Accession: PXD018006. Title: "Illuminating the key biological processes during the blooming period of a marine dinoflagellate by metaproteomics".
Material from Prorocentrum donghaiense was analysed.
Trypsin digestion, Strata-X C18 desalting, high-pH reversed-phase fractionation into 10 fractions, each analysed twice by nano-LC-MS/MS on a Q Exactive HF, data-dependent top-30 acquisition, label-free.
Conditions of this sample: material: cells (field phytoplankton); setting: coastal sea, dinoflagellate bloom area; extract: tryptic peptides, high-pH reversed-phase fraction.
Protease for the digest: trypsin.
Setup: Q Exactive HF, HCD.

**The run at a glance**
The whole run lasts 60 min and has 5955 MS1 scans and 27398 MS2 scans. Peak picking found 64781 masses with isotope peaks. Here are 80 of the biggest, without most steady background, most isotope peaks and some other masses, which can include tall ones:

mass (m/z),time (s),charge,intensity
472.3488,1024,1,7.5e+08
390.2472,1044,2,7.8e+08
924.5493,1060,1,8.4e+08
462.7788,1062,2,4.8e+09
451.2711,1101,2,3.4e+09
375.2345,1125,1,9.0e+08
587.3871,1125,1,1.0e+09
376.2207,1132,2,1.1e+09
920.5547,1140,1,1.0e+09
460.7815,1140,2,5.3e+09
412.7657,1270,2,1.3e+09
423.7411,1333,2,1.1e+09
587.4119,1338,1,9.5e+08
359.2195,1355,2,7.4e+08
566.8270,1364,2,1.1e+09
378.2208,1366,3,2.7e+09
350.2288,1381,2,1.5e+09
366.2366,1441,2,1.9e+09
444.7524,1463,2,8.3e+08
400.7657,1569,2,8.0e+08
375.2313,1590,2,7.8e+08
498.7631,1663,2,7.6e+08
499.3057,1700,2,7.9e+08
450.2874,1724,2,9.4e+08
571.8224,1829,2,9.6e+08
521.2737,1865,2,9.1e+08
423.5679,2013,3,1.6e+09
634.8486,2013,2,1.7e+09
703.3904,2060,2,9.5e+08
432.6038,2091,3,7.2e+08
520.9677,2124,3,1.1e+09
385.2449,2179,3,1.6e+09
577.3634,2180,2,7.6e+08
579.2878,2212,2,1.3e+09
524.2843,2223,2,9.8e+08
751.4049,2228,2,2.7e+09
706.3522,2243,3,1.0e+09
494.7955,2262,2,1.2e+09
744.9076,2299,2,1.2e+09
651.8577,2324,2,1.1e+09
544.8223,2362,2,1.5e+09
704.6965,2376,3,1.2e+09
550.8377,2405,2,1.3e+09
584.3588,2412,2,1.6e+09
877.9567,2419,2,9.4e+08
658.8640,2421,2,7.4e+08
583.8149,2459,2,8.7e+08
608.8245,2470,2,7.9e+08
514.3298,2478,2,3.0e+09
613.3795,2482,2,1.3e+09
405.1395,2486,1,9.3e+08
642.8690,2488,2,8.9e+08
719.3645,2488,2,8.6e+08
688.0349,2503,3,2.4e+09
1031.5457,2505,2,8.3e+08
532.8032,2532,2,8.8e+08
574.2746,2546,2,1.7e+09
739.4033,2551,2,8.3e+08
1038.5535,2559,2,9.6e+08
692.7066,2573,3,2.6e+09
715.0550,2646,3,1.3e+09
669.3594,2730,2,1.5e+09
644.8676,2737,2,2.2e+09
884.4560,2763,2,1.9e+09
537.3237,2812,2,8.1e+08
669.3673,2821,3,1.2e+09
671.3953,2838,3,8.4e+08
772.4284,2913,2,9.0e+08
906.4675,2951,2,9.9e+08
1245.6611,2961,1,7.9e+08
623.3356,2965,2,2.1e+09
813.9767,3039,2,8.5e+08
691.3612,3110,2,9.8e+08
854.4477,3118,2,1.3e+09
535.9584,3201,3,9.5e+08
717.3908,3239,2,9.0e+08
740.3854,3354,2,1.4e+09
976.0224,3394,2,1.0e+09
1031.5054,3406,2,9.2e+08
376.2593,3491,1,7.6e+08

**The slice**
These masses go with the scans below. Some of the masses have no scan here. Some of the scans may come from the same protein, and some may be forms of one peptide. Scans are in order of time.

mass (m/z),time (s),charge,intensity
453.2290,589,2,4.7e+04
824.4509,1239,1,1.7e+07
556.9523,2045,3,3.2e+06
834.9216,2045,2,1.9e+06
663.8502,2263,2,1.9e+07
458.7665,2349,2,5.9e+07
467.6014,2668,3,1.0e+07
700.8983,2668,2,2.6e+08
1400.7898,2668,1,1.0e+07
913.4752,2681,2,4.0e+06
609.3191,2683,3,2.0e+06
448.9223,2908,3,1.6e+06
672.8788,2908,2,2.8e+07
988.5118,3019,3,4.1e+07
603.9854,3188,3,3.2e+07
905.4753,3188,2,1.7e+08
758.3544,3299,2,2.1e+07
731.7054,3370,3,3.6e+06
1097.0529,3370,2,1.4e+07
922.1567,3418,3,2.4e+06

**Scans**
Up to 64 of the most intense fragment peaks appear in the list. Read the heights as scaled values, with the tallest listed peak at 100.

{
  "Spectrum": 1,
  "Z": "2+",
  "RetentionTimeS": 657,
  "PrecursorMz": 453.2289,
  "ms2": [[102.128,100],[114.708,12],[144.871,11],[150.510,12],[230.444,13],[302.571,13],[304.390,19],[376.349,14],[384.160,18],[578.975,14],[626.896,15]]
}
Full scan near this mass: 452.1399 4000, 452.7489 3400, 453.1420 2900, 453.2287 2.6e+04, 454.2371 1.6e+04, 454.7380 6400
Shortlist: no peptide assigned

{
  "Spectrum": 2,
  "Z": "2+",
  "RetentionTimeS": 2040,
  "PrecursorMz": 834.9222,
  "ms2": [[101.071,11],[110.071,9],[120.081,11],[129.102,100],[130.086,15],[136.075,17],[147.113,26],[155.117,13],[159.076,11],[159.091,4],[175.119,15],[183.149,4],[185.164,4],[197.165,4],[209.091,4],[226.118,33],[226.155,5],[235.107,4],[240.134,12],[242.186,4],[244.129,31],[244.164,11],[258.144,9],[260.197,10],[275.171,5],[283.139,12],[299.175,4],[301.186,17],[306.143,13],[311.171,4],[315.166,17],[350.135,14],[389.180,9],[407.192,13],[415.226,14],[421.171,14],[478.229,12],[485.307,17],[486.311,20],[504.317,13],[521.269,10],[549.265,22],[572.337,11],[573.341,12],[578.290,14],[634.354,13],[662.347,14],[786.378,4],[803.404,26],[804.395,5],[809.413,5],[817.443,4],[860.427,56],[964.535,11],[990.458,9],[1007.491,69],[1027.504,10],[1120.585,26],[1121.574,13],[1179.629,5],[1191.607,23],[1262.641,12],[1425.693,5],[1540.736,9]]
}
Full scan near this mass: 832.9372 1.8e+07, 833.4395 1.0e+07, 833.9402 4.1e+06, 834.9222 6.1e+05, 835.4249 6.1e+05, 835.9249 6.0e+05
Shortlist:
  KDYAAIFGPQYNGPK 99%
Assigned peaks:
  129.102 y1-H2O
  1007.491 y9
  860.427 y8
  226.118 b2-H2O
  244.129 b2
  147.113 y1
  1120.585 y10
  803.404 y7
  1191.607 y11
  549.265 b5
  136.075 immonium Y
  301.186 y3
  130.086 y1-NH3
  578.290 y5
  350.135 internal DYA
  421.171 internal DYAA
  662.347 b6
  415.226 y4
  407.192 b3
  634.354 a6
  306.143 internal YAA
  1262.641 y12
  283.139 internal GPQ
  478.229 b4
  120.081 immonium F
  244.164 y2
  101.071 immonium Q
  521.269 a5
  389.180 b3-H2O
  1540.736 y14
  990.458 y9-NH3
  1425.693 b13
  226.155 y2-H2O
  809.413 b7
  235.107 internal YA
  786.378 y7-NH3

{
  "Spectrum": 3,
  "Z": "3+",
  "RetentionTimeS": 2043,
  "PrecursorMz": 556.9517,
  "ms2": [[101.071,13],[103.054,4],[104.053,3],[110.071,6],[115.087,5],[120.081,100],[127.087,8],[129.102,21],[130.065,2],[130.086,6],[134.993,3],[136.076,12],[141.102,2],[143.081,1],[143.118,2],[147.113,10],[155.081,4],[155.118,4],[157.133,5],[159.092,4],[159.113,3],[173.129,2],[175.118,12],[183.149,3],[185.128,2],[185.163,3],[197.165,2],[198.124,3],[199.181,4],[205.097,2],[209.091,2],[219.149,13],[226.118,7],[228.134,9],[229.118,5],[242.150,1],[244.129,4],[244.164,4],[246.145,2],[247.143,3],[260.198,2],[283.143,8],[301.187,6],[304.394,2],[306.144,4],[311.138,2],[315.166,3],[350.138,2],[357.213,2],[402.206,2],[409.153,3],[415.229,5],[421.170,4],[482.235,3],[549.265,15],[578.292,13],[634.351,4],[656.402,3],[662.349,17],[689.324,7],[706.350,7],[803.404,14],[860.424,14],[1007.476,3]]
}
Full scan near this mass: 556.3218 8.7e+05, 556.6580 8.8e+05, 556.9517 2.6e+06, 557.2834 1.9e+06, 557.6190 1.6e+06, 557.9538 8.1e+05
Same neutral mass as scan 2, at another charge and at about the same time. The peaks in common include that scan's b6, y1, y2, y3, y4, y5, y7 and y8.
Shortlist:
  KDYAAIFGPQYNGPK 99%
Assigned peaks:
  120.081 immonium F
  129.102 y1-H2O
  662.349 b6
  549.265 b5
  860.424 y8
  803.404 y7
  101.071 immonium Q
  578.292 y5
  136.076 immonium Y
  147.113 y1
  127.087 internal GP-CO
  226.118 b2-H2O
  706.350 y6
  689.324 y6-NH3
  130.086 y1-NH3
  301.187 y3
  415.229 y4
  115.087 internal AA-CO
  157.133 internal AI-CO
  634.351 a6
  244.129 b2
  155.081 internal GP
  421.170 internal DYAA
  306.144 internal YAA
  244.164 y2
  205.097 internal FG
  402.206 y7++
  185.128 internal AI
  143.081 internal AA

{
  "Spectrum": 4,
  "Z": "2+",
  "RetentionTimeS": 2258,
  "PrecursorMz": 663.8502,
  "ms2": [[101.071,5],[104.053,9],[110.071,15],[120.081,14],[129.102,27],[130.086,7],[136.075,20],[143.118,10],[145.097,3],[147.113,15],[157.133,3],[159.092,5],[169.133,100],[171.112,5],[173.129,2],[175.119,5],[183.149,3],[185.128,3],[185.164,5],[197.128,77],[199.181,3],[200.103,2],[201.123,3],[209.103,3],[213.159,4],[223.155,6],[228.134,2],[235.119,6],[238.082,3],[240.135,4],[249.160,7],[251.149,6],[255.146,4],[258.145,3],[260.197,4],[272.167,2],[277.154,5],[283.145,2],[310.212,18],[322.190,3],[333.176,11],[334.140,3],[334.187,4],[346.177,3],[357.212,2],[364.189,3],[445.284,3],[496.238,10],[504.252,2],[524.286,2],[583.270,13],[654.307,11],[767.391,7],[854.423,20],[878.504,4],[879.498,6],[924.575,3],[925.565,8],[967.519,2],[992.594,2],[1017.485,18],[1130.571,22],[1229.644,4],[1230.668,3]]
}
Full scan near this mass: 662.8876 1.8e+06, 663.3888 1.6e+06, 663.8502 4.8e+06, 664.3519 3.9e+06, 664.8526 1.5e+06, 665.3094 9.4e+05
Shortlist:
  PVLYSLASYGEK 99%
Assigned peaks:
  169.133 a2
  197.128 b2
  129.102 y1-H2O
  1130.571 y10
  136.075 immonium Y
  854.423 y8
  310.212 b3
  1017.485 y9
  147.113 y1
  583.270 y5
  333.176 y3
  654.307 y6
  496.238 y4
  767.391 y7
  249.160 internal LY-CO
  130.086 y1-NH3
  277.154 internal LY
  185.164 internal VL-CO
  1229.644 y11
  213.159 internal VL
  201.123 internal SL
  364.189 internal LYS
  258.145 y2-H2O
  157.133 internal LA-CO
  346.177 internal LYS-H2O
  185.128 internal LA
  173.129 internal SL-CO

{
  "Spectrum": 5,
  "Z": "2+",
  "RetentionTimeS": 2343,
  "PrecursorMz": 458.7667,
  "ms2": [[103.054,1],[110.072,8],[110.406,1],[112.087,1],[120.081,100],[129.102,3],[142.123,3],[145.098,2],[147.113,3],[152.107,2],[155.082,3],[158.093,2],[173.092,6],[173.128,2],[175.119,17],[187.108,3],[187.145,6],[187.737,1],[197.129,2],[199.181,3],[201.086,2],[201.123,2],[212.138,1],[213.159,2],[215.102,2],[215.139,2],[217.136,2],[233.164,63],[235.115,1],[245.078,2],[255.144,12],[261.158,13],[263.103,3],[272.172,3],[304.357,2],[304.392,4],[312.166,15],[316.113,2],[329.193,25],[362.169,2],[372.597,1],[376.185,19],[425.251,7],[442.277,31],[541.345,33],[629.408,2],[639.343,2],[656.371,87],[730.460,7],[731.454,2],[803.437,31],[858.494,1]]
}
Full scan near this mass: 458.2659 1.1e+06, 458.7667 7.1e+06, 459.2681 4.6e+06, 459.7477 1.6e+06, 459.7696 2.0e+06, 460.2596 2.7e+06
Shortlist: unassigned

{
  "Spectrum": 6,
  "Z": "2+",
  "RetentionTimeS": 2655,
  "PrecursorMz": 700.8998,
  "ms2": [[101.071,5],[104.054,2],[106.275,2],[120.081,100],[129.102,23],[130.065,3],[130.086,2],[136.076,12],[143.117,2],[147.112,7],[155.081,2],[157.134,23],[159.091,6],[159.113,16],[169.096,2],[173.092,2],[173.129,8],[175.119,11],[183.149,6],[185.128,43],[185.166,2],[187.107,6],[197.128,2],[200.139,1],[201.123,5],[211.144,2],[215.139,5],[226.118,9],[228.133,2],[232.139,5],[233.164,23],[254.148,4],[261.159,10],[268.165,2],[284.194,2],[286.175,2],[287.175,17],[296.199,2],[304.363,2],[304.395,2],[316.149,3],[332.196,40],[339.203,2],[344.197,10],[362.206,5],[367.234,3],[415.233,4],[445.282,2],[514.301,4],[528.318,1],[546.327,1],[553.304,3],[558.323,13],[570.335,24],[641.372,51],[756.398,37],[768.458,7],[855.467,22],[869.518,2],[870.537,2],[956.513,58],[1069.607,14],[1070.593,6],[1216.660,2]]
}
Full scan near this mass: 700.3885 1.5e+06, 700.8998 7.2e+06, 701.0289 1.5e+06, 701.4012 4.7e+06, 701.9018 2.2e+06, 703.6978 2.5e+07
Shortlist:
  ALFITVDAPQLGR 99%
Assigned peaks:
  120.081 immonium F
  956.513 y9
  641.372 y6
  185.128 b2
  332.196 b3
  756.398 y7
  570.335 y5
  157.134 a2
  233.164 internal LF-CO
  855.467 y8
  1069.607 y10
  175.119 y1
  261.159 internal LF
  344.197 internal FIT-H2O
  226.118 internal PQ
  173.129 internal TV-CO
  201.123 internal TV
  101.071 immonium Q
  232.139 y2
  362.206 internal FIT
  215.139 internal IT
  316.149 internal TVD
  553.304 y5-NH3
  1216.660 y11
  197.128 internal IT-H2O
  445.282 b4
  169.096 internal AP
  339.203 internal PQL
  546.327 b5
  528.318 b5-H2O

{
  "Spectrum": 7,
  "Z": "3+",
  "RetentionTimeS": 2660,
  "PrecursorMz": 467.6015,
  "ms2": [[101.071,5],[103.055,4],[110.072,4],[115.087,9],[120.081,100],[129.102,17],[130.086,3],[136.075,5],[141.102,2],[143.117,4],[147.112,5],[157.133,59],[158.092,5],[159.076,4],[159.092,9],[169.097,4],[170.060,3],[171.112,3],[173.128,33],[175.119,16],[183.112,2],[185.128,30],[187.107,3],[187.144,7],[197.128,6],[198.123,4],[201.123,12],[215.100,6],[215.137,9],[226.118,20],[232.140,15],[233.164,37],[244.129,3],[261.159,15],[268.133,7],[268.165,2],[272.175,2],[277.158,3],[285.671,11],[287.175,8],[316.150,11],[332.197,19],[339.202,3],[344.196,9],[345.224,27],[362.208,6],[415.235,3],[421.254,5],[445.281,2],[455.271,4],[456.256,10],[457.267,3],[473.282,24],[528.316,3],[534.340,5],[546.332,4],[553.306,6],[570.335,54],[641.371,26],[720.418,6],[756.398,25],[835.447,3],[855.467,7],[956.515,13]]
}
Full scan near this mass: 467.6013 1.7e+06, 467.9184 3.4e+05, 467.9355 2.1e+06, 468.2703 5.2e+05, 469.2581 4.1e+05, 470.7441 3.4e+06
Same neutral mass as scan 6, at another charge and at about the same time. The peaks in common include scan 6's b5, y1, y2, y5, y6, y7, y8 and y9.
Shortlist:
  ALFITVDAPQLGR 99%
Assigned peaks:
  120.081 immonium F
  157.133 a2
  570.335 y5
  233.164 internal LF-CO
  173.128 internal TV-CO
  185.128 b2
  345.224 y3
  641.371 y6
  756.398 y7
  473.282 y4
  226.118 internal PQ
  332.197 b3
  175.119 y1
  261.159 internal LF
  232.140 y2
  956.515 y9
  201.123 internal TV
  285.671 y5++
  316.150 internal TVD
  456.256 y4-NH3
  344.196 internal FIT-H2O
  215.137 internal IT
  855.467 y8
  187.144 internal IT-CO
  553.306 y5-NH3
  362.208 internal FIT
  197.128 internal IT-H2O
  158.092 y1-NH3
  101.071 immonium Q
  169.097 internal AP
  143.117 internal LG-CO
  198.123 internal PQ-CO
  455.271 y4-H2O
  546.332 b5
  339.202 internal PQL
  277.158 y5-NH3++
  171.112 internal LG
  528.316 b5-H2O
  445.281 b4
  183.112 internal TV-H2O
  141.102 internal AP-CO

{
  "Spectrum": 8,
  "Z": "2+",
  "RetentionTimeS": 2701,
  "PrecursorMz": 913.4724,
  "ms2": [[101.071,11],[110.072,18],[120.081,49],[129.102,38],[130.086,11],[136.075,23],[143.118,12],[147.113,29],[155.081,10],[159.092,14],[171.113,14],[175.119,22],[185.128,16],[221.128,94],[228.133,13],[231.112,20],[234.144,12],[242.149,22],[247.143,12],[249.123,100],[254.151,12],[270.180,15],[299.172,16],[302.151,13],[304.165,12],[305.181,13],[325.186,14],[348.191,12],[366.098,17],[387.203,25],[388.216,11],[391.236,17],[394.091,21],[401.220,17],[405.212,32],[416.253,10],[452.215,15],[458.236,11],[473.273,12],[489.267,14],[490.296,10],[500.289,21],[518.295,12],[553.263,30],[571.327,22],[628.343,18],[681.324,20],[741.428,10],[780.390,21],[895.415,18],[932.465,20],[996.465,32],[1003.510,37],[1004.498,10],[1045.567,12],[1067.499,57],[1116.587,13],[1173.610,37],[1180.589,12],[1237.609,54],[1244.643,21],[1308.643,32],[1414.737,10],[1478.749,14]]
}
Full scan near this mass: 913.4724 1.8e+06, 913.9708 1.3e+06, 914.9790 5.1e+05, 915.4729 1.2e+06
Shortlist:
  TFVGLAGLATDVQTM(+15.99)ASK 99%
Assigned peaks:
  249.123 b2
  221.128 a2
  1067.499 y10
  1237.609 y12
  120.081 immonium F
  129.102 y1-H2O
  1003.510 y10-CH4SO
  1173.610 y12-CH4SO
  996.465 y9
  1308.643 y13
  405.212 b4
  553.263 y5
  147.113 y1
  387.203 b4-H2O
  571.327 b6-H2O
  242.149 internal GLA
  780.390 y7
  1244.643 y13-CH4SO
  500.289 b5-H2O
  932.465 y9-CH4SO
  231.112 b2-H2O
  681.324 y6
  895.415 y8
  628.343 b7-H2O
  299.172 internal GLAG
  185.128 internal LA
  270.180 internal VGL
  452.215 y4
  489.267 y5-CH4SO
  171.113 internal GL
  1478.749 y15
  228.133 internal VQ
  305.181 y3
  1116.587 y11-CH4SO
  518.295 b5
  234.144 y2
  1180.589 y11
  247.143 internal FV
  348.191 b3
  304.165 internal FVG
  143.118 internal GL-CO
  130.086 y1-NH3
  101.071 immonium Q
  388.216 y4-CH4SO
  741.428 b8-H2O

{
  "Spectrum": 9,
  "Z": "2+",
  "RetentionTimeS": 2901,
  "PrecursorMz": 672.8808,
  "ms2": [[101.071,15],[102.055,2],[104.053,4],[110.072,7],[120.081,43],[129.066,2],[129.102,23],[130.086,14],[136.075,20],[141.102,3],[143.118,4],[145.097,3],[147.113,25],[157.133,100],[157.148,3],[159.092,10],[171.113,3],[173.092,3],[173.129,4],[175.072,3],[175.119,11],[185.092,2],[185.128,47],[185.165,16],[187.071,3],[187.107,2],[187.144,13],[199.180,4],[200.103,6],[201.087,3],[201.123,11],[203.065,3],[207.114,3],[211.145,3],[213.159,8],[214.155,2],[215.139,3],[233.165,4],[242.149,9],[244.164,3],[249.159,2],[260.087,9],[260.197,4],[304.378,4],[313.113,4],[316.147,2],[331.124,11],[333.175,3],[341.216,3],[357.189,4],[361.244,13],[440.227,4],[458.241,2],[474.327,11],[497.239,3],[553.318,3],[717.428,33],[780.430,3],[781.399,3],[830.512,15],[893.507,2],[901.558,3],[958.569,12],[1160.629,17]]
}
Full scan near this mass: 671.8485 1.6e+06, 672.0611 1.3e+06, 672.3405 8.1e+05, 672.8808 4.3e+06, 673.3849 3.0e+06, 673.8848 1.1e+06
Shortlist:
  ALSDGAIGWITLK 99%
Assigned peaks:
  157.133 a2
  185.128 b2
  717.428 y6
  147.113 y1
  129.102 y1-H2O
  1160.629 y11
  830.512 y7
  101.071 internal GA-CO
  130.086 y1-NH3
  187.144 internal IT-CO
  361.244 y3
  958.569 y9
  201.123 internal LS
  474.327 y4
  331.124 internal SDGA
  159.092 immonium W
  260.087 internal SDG
  242.149 internal GAI
  173.129 internal LS-CO
  143.118 internal IG-CO
  357.189 internal IGW
  260.197 y2
  215.139 internal IT
  203.065 internal SD
  175.072 internal SD-CO
  171.113 internal IG
  497.239 b6-H2O
  244.164 a3
  316.147 internal LSD
  458.241 internal GWIT
  129.066 internal GA

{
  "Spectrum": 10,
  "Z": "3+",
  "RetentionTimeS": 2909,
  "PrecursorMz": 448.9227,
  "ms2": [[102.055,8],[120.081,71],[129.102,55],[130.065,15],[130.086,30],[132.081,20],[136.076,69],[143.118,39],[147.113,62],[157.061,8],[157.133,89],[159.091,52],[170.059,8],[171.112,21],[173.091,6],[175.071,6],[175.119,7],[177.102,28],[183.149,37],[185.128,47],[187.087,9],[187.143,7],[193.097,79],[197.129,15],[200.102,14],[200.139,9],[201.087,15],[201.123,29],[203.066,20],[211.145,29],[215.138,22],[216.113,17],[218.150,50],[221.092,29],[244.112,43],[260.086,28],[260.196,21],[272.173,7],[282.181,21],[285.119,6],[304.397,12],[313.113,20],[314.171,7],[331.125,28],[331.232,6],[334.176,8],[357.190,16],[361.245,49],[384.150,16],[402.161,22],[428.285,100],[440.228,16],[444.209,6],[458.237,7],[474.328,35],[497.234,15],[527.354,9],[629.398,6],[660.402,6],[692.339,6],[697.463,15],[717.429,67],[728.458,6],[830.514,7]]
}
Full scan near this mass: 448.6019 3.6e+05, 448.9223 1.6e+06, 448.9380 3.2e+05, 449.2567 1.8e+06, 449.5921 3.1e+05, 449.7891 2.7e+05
Same neutral mass as scan 9, in a different charge state and at about the same time. Recurring here: scan 9's b2, y1, y2, y3, y4, y6 and y7.
Shortlist:
  ALSDGAIGWITLK 99%
Assigned peaks:
  157.133 a2
  717.429 y6
  147.113 y1
  129.102 y1-H2O
  159.091 immonium W
  361.245 y3
  185.128 b2
  474.328 y4
  130.086 y1-NH3
  260.086 internal SDG
  331.125 internal SDGA
  260.196 y2
  357.190 internal IGW
  497.234 b6-H2O
  830.514 y7
  458.237 internal GWIT
  444.209 b5
  660.402 y5

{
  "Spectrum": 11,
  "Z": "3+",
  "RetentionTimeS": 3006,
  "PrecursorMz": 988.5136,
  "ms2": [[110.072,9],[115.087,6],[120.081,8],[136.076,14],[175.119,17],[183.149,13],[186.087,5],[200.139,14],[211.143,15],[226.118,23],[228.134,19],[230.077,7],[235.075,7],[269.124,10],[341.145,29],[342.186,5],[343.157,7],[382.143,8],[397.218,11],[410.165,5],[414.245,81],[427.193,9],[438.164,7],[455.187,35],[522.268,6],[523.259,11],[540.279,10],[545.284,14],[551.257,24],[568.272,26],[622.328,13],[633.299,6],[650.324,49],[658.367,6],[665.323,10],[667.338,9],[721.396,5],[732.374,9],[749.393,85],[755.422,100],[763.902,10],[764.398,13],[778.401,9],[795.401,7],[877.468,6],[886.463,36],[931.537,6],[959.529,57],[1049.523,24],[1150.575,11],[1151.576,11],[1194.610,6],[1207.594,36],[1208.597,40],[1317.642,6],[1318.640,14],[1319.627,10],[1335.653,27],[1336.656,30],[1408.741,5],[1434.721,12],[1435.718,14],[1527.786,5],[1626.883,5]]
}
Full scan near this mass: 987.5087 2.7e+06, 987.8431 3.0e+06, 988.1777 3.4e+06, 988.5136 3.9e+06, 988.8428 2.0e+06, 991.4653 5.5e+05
Shortlist:
  NLADHIVP(+15.99)LP(+15.99)VDNLVNGTYMPLMPAAR 40%
Assigned peaks:
  755.422 y7
  414.245 y4
  1208.597 y11 M+1
  886.463 y8
  1207.594 y11
  551.257 b5
  1049.523 y9
  228.134 b2
  175.119 y1
  211.143 internal PL
  545.284 y5
  136.076 immonium Y
  200.139 a2
  764.398 b14-NH3++ M+1
  183.149 internal PL-CO
  397.218 y4-NH3
  1151.576 y10 M+1
  1150.575 y10
  523.259 a5
  763.902 b14-NH3++
  110.072 immonium H
  230.077 internal DN
  658.367 y6
  342.186 internal MPL

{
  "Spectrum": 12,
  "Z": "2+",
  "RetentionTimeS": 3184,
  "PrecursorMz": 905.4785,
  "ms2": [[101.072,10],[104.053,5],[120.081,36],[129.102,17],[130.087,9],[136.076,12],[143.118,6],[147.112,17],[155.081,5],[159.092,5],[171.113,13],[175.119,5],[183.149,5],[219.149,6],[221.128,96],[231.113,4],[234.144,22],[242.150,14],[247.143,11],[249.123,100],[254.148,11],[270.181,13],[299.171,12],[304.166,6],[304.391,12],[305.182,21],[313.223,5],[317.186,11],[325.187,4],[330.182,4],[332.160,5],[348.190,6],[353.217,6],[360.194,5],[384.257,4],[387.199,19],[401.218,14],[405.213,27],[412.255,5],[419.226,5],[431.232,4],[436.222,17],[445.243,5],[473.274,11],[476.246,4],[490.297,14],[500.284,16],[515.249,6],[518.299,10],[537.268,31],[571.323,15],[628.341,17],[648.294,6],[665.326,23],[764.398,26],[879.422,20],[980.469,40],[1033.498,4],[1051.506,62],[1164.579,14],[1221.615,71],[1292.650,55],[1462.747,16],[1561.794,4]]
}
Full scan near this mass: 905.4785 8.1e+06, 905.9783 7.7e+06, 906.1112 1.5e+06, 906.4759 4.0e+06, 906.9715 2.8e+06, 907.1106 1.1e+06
Compared with scan 8, the neutral mass is about 15.99 Da lighter. Recurring here: scan 8's b2, b3, b4, b5, y1, y2 and y3. Moved by the same mass: scan 8's y4 to 436.222, y5 to 537.268, y6 to 665.326, y7 to 764.398, y8 to 879.422.
Shortlist:
  TFVGLAGLATDVQTMASK 99%
Assigned peaks:
  249.123 b2
  221.128 a2
  1221.615 y12
  1051.506 y10
  1292.650 y13
  980.469 y9
  120.081 immonium F
  537.268 y5
  405.213 b4
  764.398 y7
  665.326 y6
  234.144 y2
  305.182 y3
  879.422 y8
  387.199 b4-H2O
  147.112 y1
  436.222 y4
  129.102 y1-H2O
  628.341 b7-H2O
  500.284 b5-H2O
  1462.747 y15
  571.323 b6-H2O
  1164.579 y11
  242.150 internal GLA
  270.181 internal VGL
  171.113 internal GL
  299.171 internal GLAG
  247.143 internal FV
  101.072 immonium Q
  518.299 b5
  130.087 y1-NH3
  143.118 internal GL-CO
  219.149 internal FV-CO
  648.294 y6-NH3
  348.190 b3
  304.166 internal FVG
  104.053 immonium M
  330.182 b3-H2O
  231.113 b2-H2O
  1033.498 y10-H2O

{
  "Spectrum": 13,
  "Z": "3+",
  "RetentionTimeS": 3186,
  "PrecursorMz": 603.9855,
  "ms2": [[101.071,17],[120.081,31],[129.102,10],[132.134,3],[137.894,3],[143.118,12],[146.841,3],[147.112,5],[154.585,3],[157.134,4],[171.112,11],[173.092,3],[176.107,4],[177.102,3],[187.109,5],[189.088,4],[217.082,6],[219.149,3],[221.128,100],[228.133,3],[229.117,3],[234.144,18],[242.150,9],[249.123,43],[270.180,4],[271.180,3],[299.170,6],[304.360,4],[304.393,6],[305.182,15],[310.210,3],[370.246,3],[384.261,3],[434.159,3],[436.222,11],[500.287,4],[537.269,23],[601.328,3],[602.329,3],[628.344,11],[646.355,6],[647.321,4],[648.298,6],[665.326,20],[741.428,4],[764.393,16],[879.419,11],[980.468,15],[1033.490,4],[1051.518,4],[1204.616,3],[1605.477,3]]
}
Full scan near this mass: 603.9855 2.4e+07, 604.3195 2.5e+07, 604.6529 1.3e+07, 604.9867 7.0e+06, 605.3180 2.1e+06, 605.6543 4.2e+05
The same neutral mass as scan 12, in a different charge state and at about the same time. Shared peaks include that scan's y2, y3, y4, y5, y6, y7, y8 and y9.
Shortlist:
  TFVGLAGLATDVQTMASK 99%
Assigned peaks:
  221.128 a2
  249.123 b2
  120.081 immonium F
  537.269 y5
  665.326 y6
  234.144 y2
  101.071 immonium Q
  764.393 y7
  980.468 y9
  305.182 y3
  143.118 internal GL-CO
  628.344 b7-H2O
  879.419 y8
  171.112 internal GL
  436.222 y4
  129.102 y1-H2O
  242.150 internal GLA
  648.298 y6-NH3
  646.355 b7
  217.082 internal TD
  299.170 internal GLAG
  147.112 y1
  189.088 internal TD-CO
  1033.490 y10-H2O
  741.428 b8-H2O
  270.180 internal VGL
  500.287 b5-H2O
  647.321 y6-H2O
  173.092 internal AT
  228.133 internal VQ

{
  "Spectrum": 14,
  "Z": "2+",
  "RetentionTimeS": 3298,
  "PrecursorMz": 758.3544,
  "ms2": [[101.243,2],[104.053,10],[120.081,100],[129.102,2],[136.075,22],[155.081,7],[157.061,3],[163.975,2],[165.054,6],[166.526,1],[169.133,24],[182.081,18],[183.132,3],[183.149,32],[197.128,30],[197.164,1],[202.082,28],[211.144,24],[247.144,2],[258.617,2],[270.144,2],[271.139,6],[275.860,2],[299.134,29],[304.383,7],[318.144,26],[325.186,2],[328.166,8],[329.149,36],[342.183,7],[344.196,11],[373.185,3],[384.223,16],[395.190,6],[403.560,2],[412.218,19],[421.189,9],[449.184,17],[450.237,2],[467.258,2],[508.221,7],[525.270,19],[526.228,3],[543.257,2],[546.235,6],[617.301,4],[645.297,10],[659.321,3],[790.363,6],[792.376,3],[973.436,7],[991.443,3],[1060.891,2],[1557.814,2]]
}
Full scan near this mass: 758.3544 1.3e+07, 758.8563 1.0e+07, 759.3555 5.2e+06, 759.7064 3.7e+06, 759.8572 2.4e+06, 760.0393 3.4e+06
Shortlist:
  SNPIMPGYMPVFY 99%
Assigned peaks:
  120.081 immonium F
  329.149 y2
  183.149 internal PI-CO
  197.128 internal PV
  299.134 b3
  202.082 b2
  318.144 internal PGY
  169.133 internal PV-CO
  211.144 internal PI
  136.075 immonium Y
  525.270 y4
  412.218 b4
  182.081 y1
  449.184 internal MPGY
  384.223 a4
  344.196 internal PVF
  104.053 immonium M
  328.166 internal MPV
  342.183 internal PIM
  155.081 internal PG
  395.190 b4-NH3
  546.235 internal PGYMP
  271.139 a3
  526.228 b5-NH3
  659.321 internal PIMPGY
  991.443 b9
  325.186 internal NPI
  247.144 internal VF
  543.257 b5

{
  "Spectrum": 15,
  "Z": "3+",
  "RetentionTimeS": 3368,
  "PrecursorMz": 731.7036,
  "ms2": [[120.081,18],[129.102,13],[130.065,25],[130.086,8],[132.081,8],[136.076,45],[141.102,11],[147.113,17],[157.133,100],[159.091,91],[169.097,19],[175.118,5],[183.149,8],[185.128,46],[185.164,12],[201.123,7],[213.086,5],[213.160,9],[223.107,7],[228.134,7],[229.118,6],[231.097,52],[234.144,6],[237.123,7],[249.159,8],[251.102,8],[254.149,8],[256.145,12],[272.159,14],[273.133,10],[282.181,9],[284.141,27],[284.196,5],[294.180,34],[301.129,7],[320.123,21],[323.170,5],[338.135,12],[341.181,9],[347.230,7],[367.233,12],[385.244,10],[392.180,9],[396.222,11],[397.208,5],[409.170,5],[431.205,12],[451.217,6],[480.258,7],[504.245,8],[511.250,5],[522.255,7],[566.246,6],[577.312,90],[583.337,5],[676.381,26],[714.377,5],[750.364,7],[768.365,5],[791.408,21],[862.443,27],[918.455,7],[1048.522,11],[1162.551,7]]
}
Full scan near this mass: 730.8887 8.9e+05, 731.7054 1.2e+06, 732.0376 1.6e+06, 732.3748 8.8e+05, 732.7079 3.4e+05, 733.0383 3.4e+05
Shortlist:
  AISSYIDPALNWADVPWFK 99%
Assigned peaks:
  157.133 a2
  159.091 immonium W
  577.312 y4
  185.128 b2
  136.076 immonium Y
  294.180 y2
  862.443 y7
  284.141 internal PW
  676.381 y5
  320.123 internal SSY-H2O
  791.408 y6
  169.097 internal PA
  120.081 immonium F
  147.113 y1
  272.159 b3
  129.102 y1-H2O
  256.145 internal PW-CO
  431.205 internal PWF
  338.135 internal SSY
  396.222 internal PALN
  141.102 internal PA-CO
  1048.522 y8
  273.133 internal NW-CO
  392.180 internal YID
  341.181 b4-H2O
  282.181 internal PAL
  251.102 internal SY
  504.245 b5-H2O
  254.149 b3-H2O
  130.086 y1-NH3
  750.364 b7
  228.134 internal LN
  223.107 internal SY-CO
  301.129 internal NW
  522.255 b5
  918.455 b9
  480.258 y3
  201.123 internal IS
  229.118 internal ID
  451.217 internal ISSY
  213.086 internal DP
  397.208 internal IDPA

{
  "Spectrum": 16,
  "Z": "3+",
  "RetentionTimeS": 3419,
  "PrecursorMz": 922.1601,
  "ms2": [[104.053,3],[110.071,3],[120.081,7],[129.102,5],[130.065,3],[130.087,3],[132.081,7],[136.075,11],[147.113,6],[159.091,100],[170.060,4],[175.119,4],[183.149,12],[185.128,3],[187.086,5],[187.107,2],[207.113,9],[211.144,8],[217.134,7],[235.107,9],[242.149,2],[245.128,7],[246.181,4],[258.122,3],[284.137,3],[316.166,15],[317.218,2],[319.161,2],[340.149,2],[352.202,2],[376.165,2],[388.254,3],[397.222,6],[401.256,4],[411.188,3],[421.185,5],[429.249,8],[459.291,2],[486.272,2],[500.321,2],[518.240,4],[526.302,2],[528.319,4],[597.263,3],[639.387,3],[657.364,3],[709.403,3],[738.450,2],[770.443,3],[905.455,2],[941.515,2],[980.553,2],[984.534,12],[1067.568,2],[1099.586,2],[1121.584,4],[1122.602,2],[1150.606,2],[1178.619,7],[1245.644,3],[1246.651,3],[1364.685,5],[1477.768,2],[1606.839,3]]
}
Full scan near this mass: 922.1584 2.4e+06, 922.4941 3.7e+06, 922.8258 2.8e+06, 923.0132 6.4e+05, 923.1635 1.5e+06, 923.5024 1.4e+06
Shortlist: no peptide assigned

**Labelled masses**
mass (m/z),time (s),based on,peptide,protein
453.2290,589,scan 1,unknown,-
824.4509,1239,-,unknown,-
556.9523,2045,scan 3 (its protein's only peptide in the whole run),KDYAAIFGPQYNGPK,50S ribosomal protein L17 (A0ABN9SVA7) (rests on one peptide)
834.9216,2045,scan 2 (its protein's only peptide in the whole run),KDYAAIFGPQYNGPK,50S ribosomal protein L17 (A0ABN9SVA7) (rests on one peptide)
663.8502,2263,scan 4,PVLYSLASYGEK,Uncharacterized protein (A0ABN9T029)
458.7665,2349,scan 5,unknown,-
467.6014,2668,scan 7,ALFITVDAPQLGR,Uncharacterized protein (A0ABN9T029)
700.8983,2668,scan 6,ALFITVDAPQLGR,Uncharacterized protein (A0ABN9T029)
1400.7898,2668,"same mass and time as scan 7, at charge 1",ALFITVDAPQLGR,Uncharacterized protein (A0ABN9T029)
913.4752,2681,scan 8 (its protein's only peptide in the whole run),TFVGLAGLATDVQTM(+15.99)ASK,Proteasome subunit beta (A0ABN9PBW5) (rests on one peptide)
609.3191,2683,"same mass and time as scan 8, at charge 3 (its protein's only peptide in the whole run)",TFVGLAGLATDVQTM(+15.99)ASK,Proteasome subunit beta (A0ABN9PBW5) (rests on one peptide)
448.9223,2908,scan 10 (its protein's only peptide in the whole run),ALSDGAIGWITLK,EF-hand domain-containing protein (A0ABN9QUT7) (rests on one peptide)
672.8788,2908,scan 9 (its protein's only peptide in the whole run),ALSDGAIGWITLK,EF-hand domain-containing protein (A0ABN9QUT7) (rests on one peptide)
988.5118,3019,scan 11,NLADHIVP(+15.99)LP(+15.99)VDNLVNGTYMPLMPAAR (only a guess),"Uncharacterized protein (A0ABN9T029), if the peptide is right"
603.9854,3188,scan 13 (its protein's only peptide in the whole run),TFVGLAGLATDVQTMASK,Proteasome subunit beta (A0ABN9PBW5) (rests on one peptide)
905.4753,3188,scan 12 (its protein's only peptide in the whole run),TFVGLAGLATDVQTMASK,Proteasome subunit beta (A0ABN9PBW5) (rests on one peptide)
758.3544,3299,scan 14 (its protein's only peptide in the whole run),SNPIMPGYMPVFY,Elongation factor Tu (A0ABN9U0Z4) (rests on one peptide)
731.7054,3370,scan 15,AISSYIDPALNWADVPWFK,Uncharacterized protein (A0ABN9T029)
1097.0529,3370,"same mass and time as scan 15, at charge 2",AISSYIDPALNWADVPWFK,Uncharacterized protein (A0ABN9T029)
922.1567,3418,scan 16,unknown,-

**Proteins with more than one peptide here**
- Scans 4, 6, 7 and 15: 3 peptides of Uncharacterized protein (PCOR1329_LOCUS34230, A0ABN9T029, Prorocentrum cordatum). These scans cover residues 276-288, 323-341 and 437-448 of its 512 residues. Scan 11 may belong here too.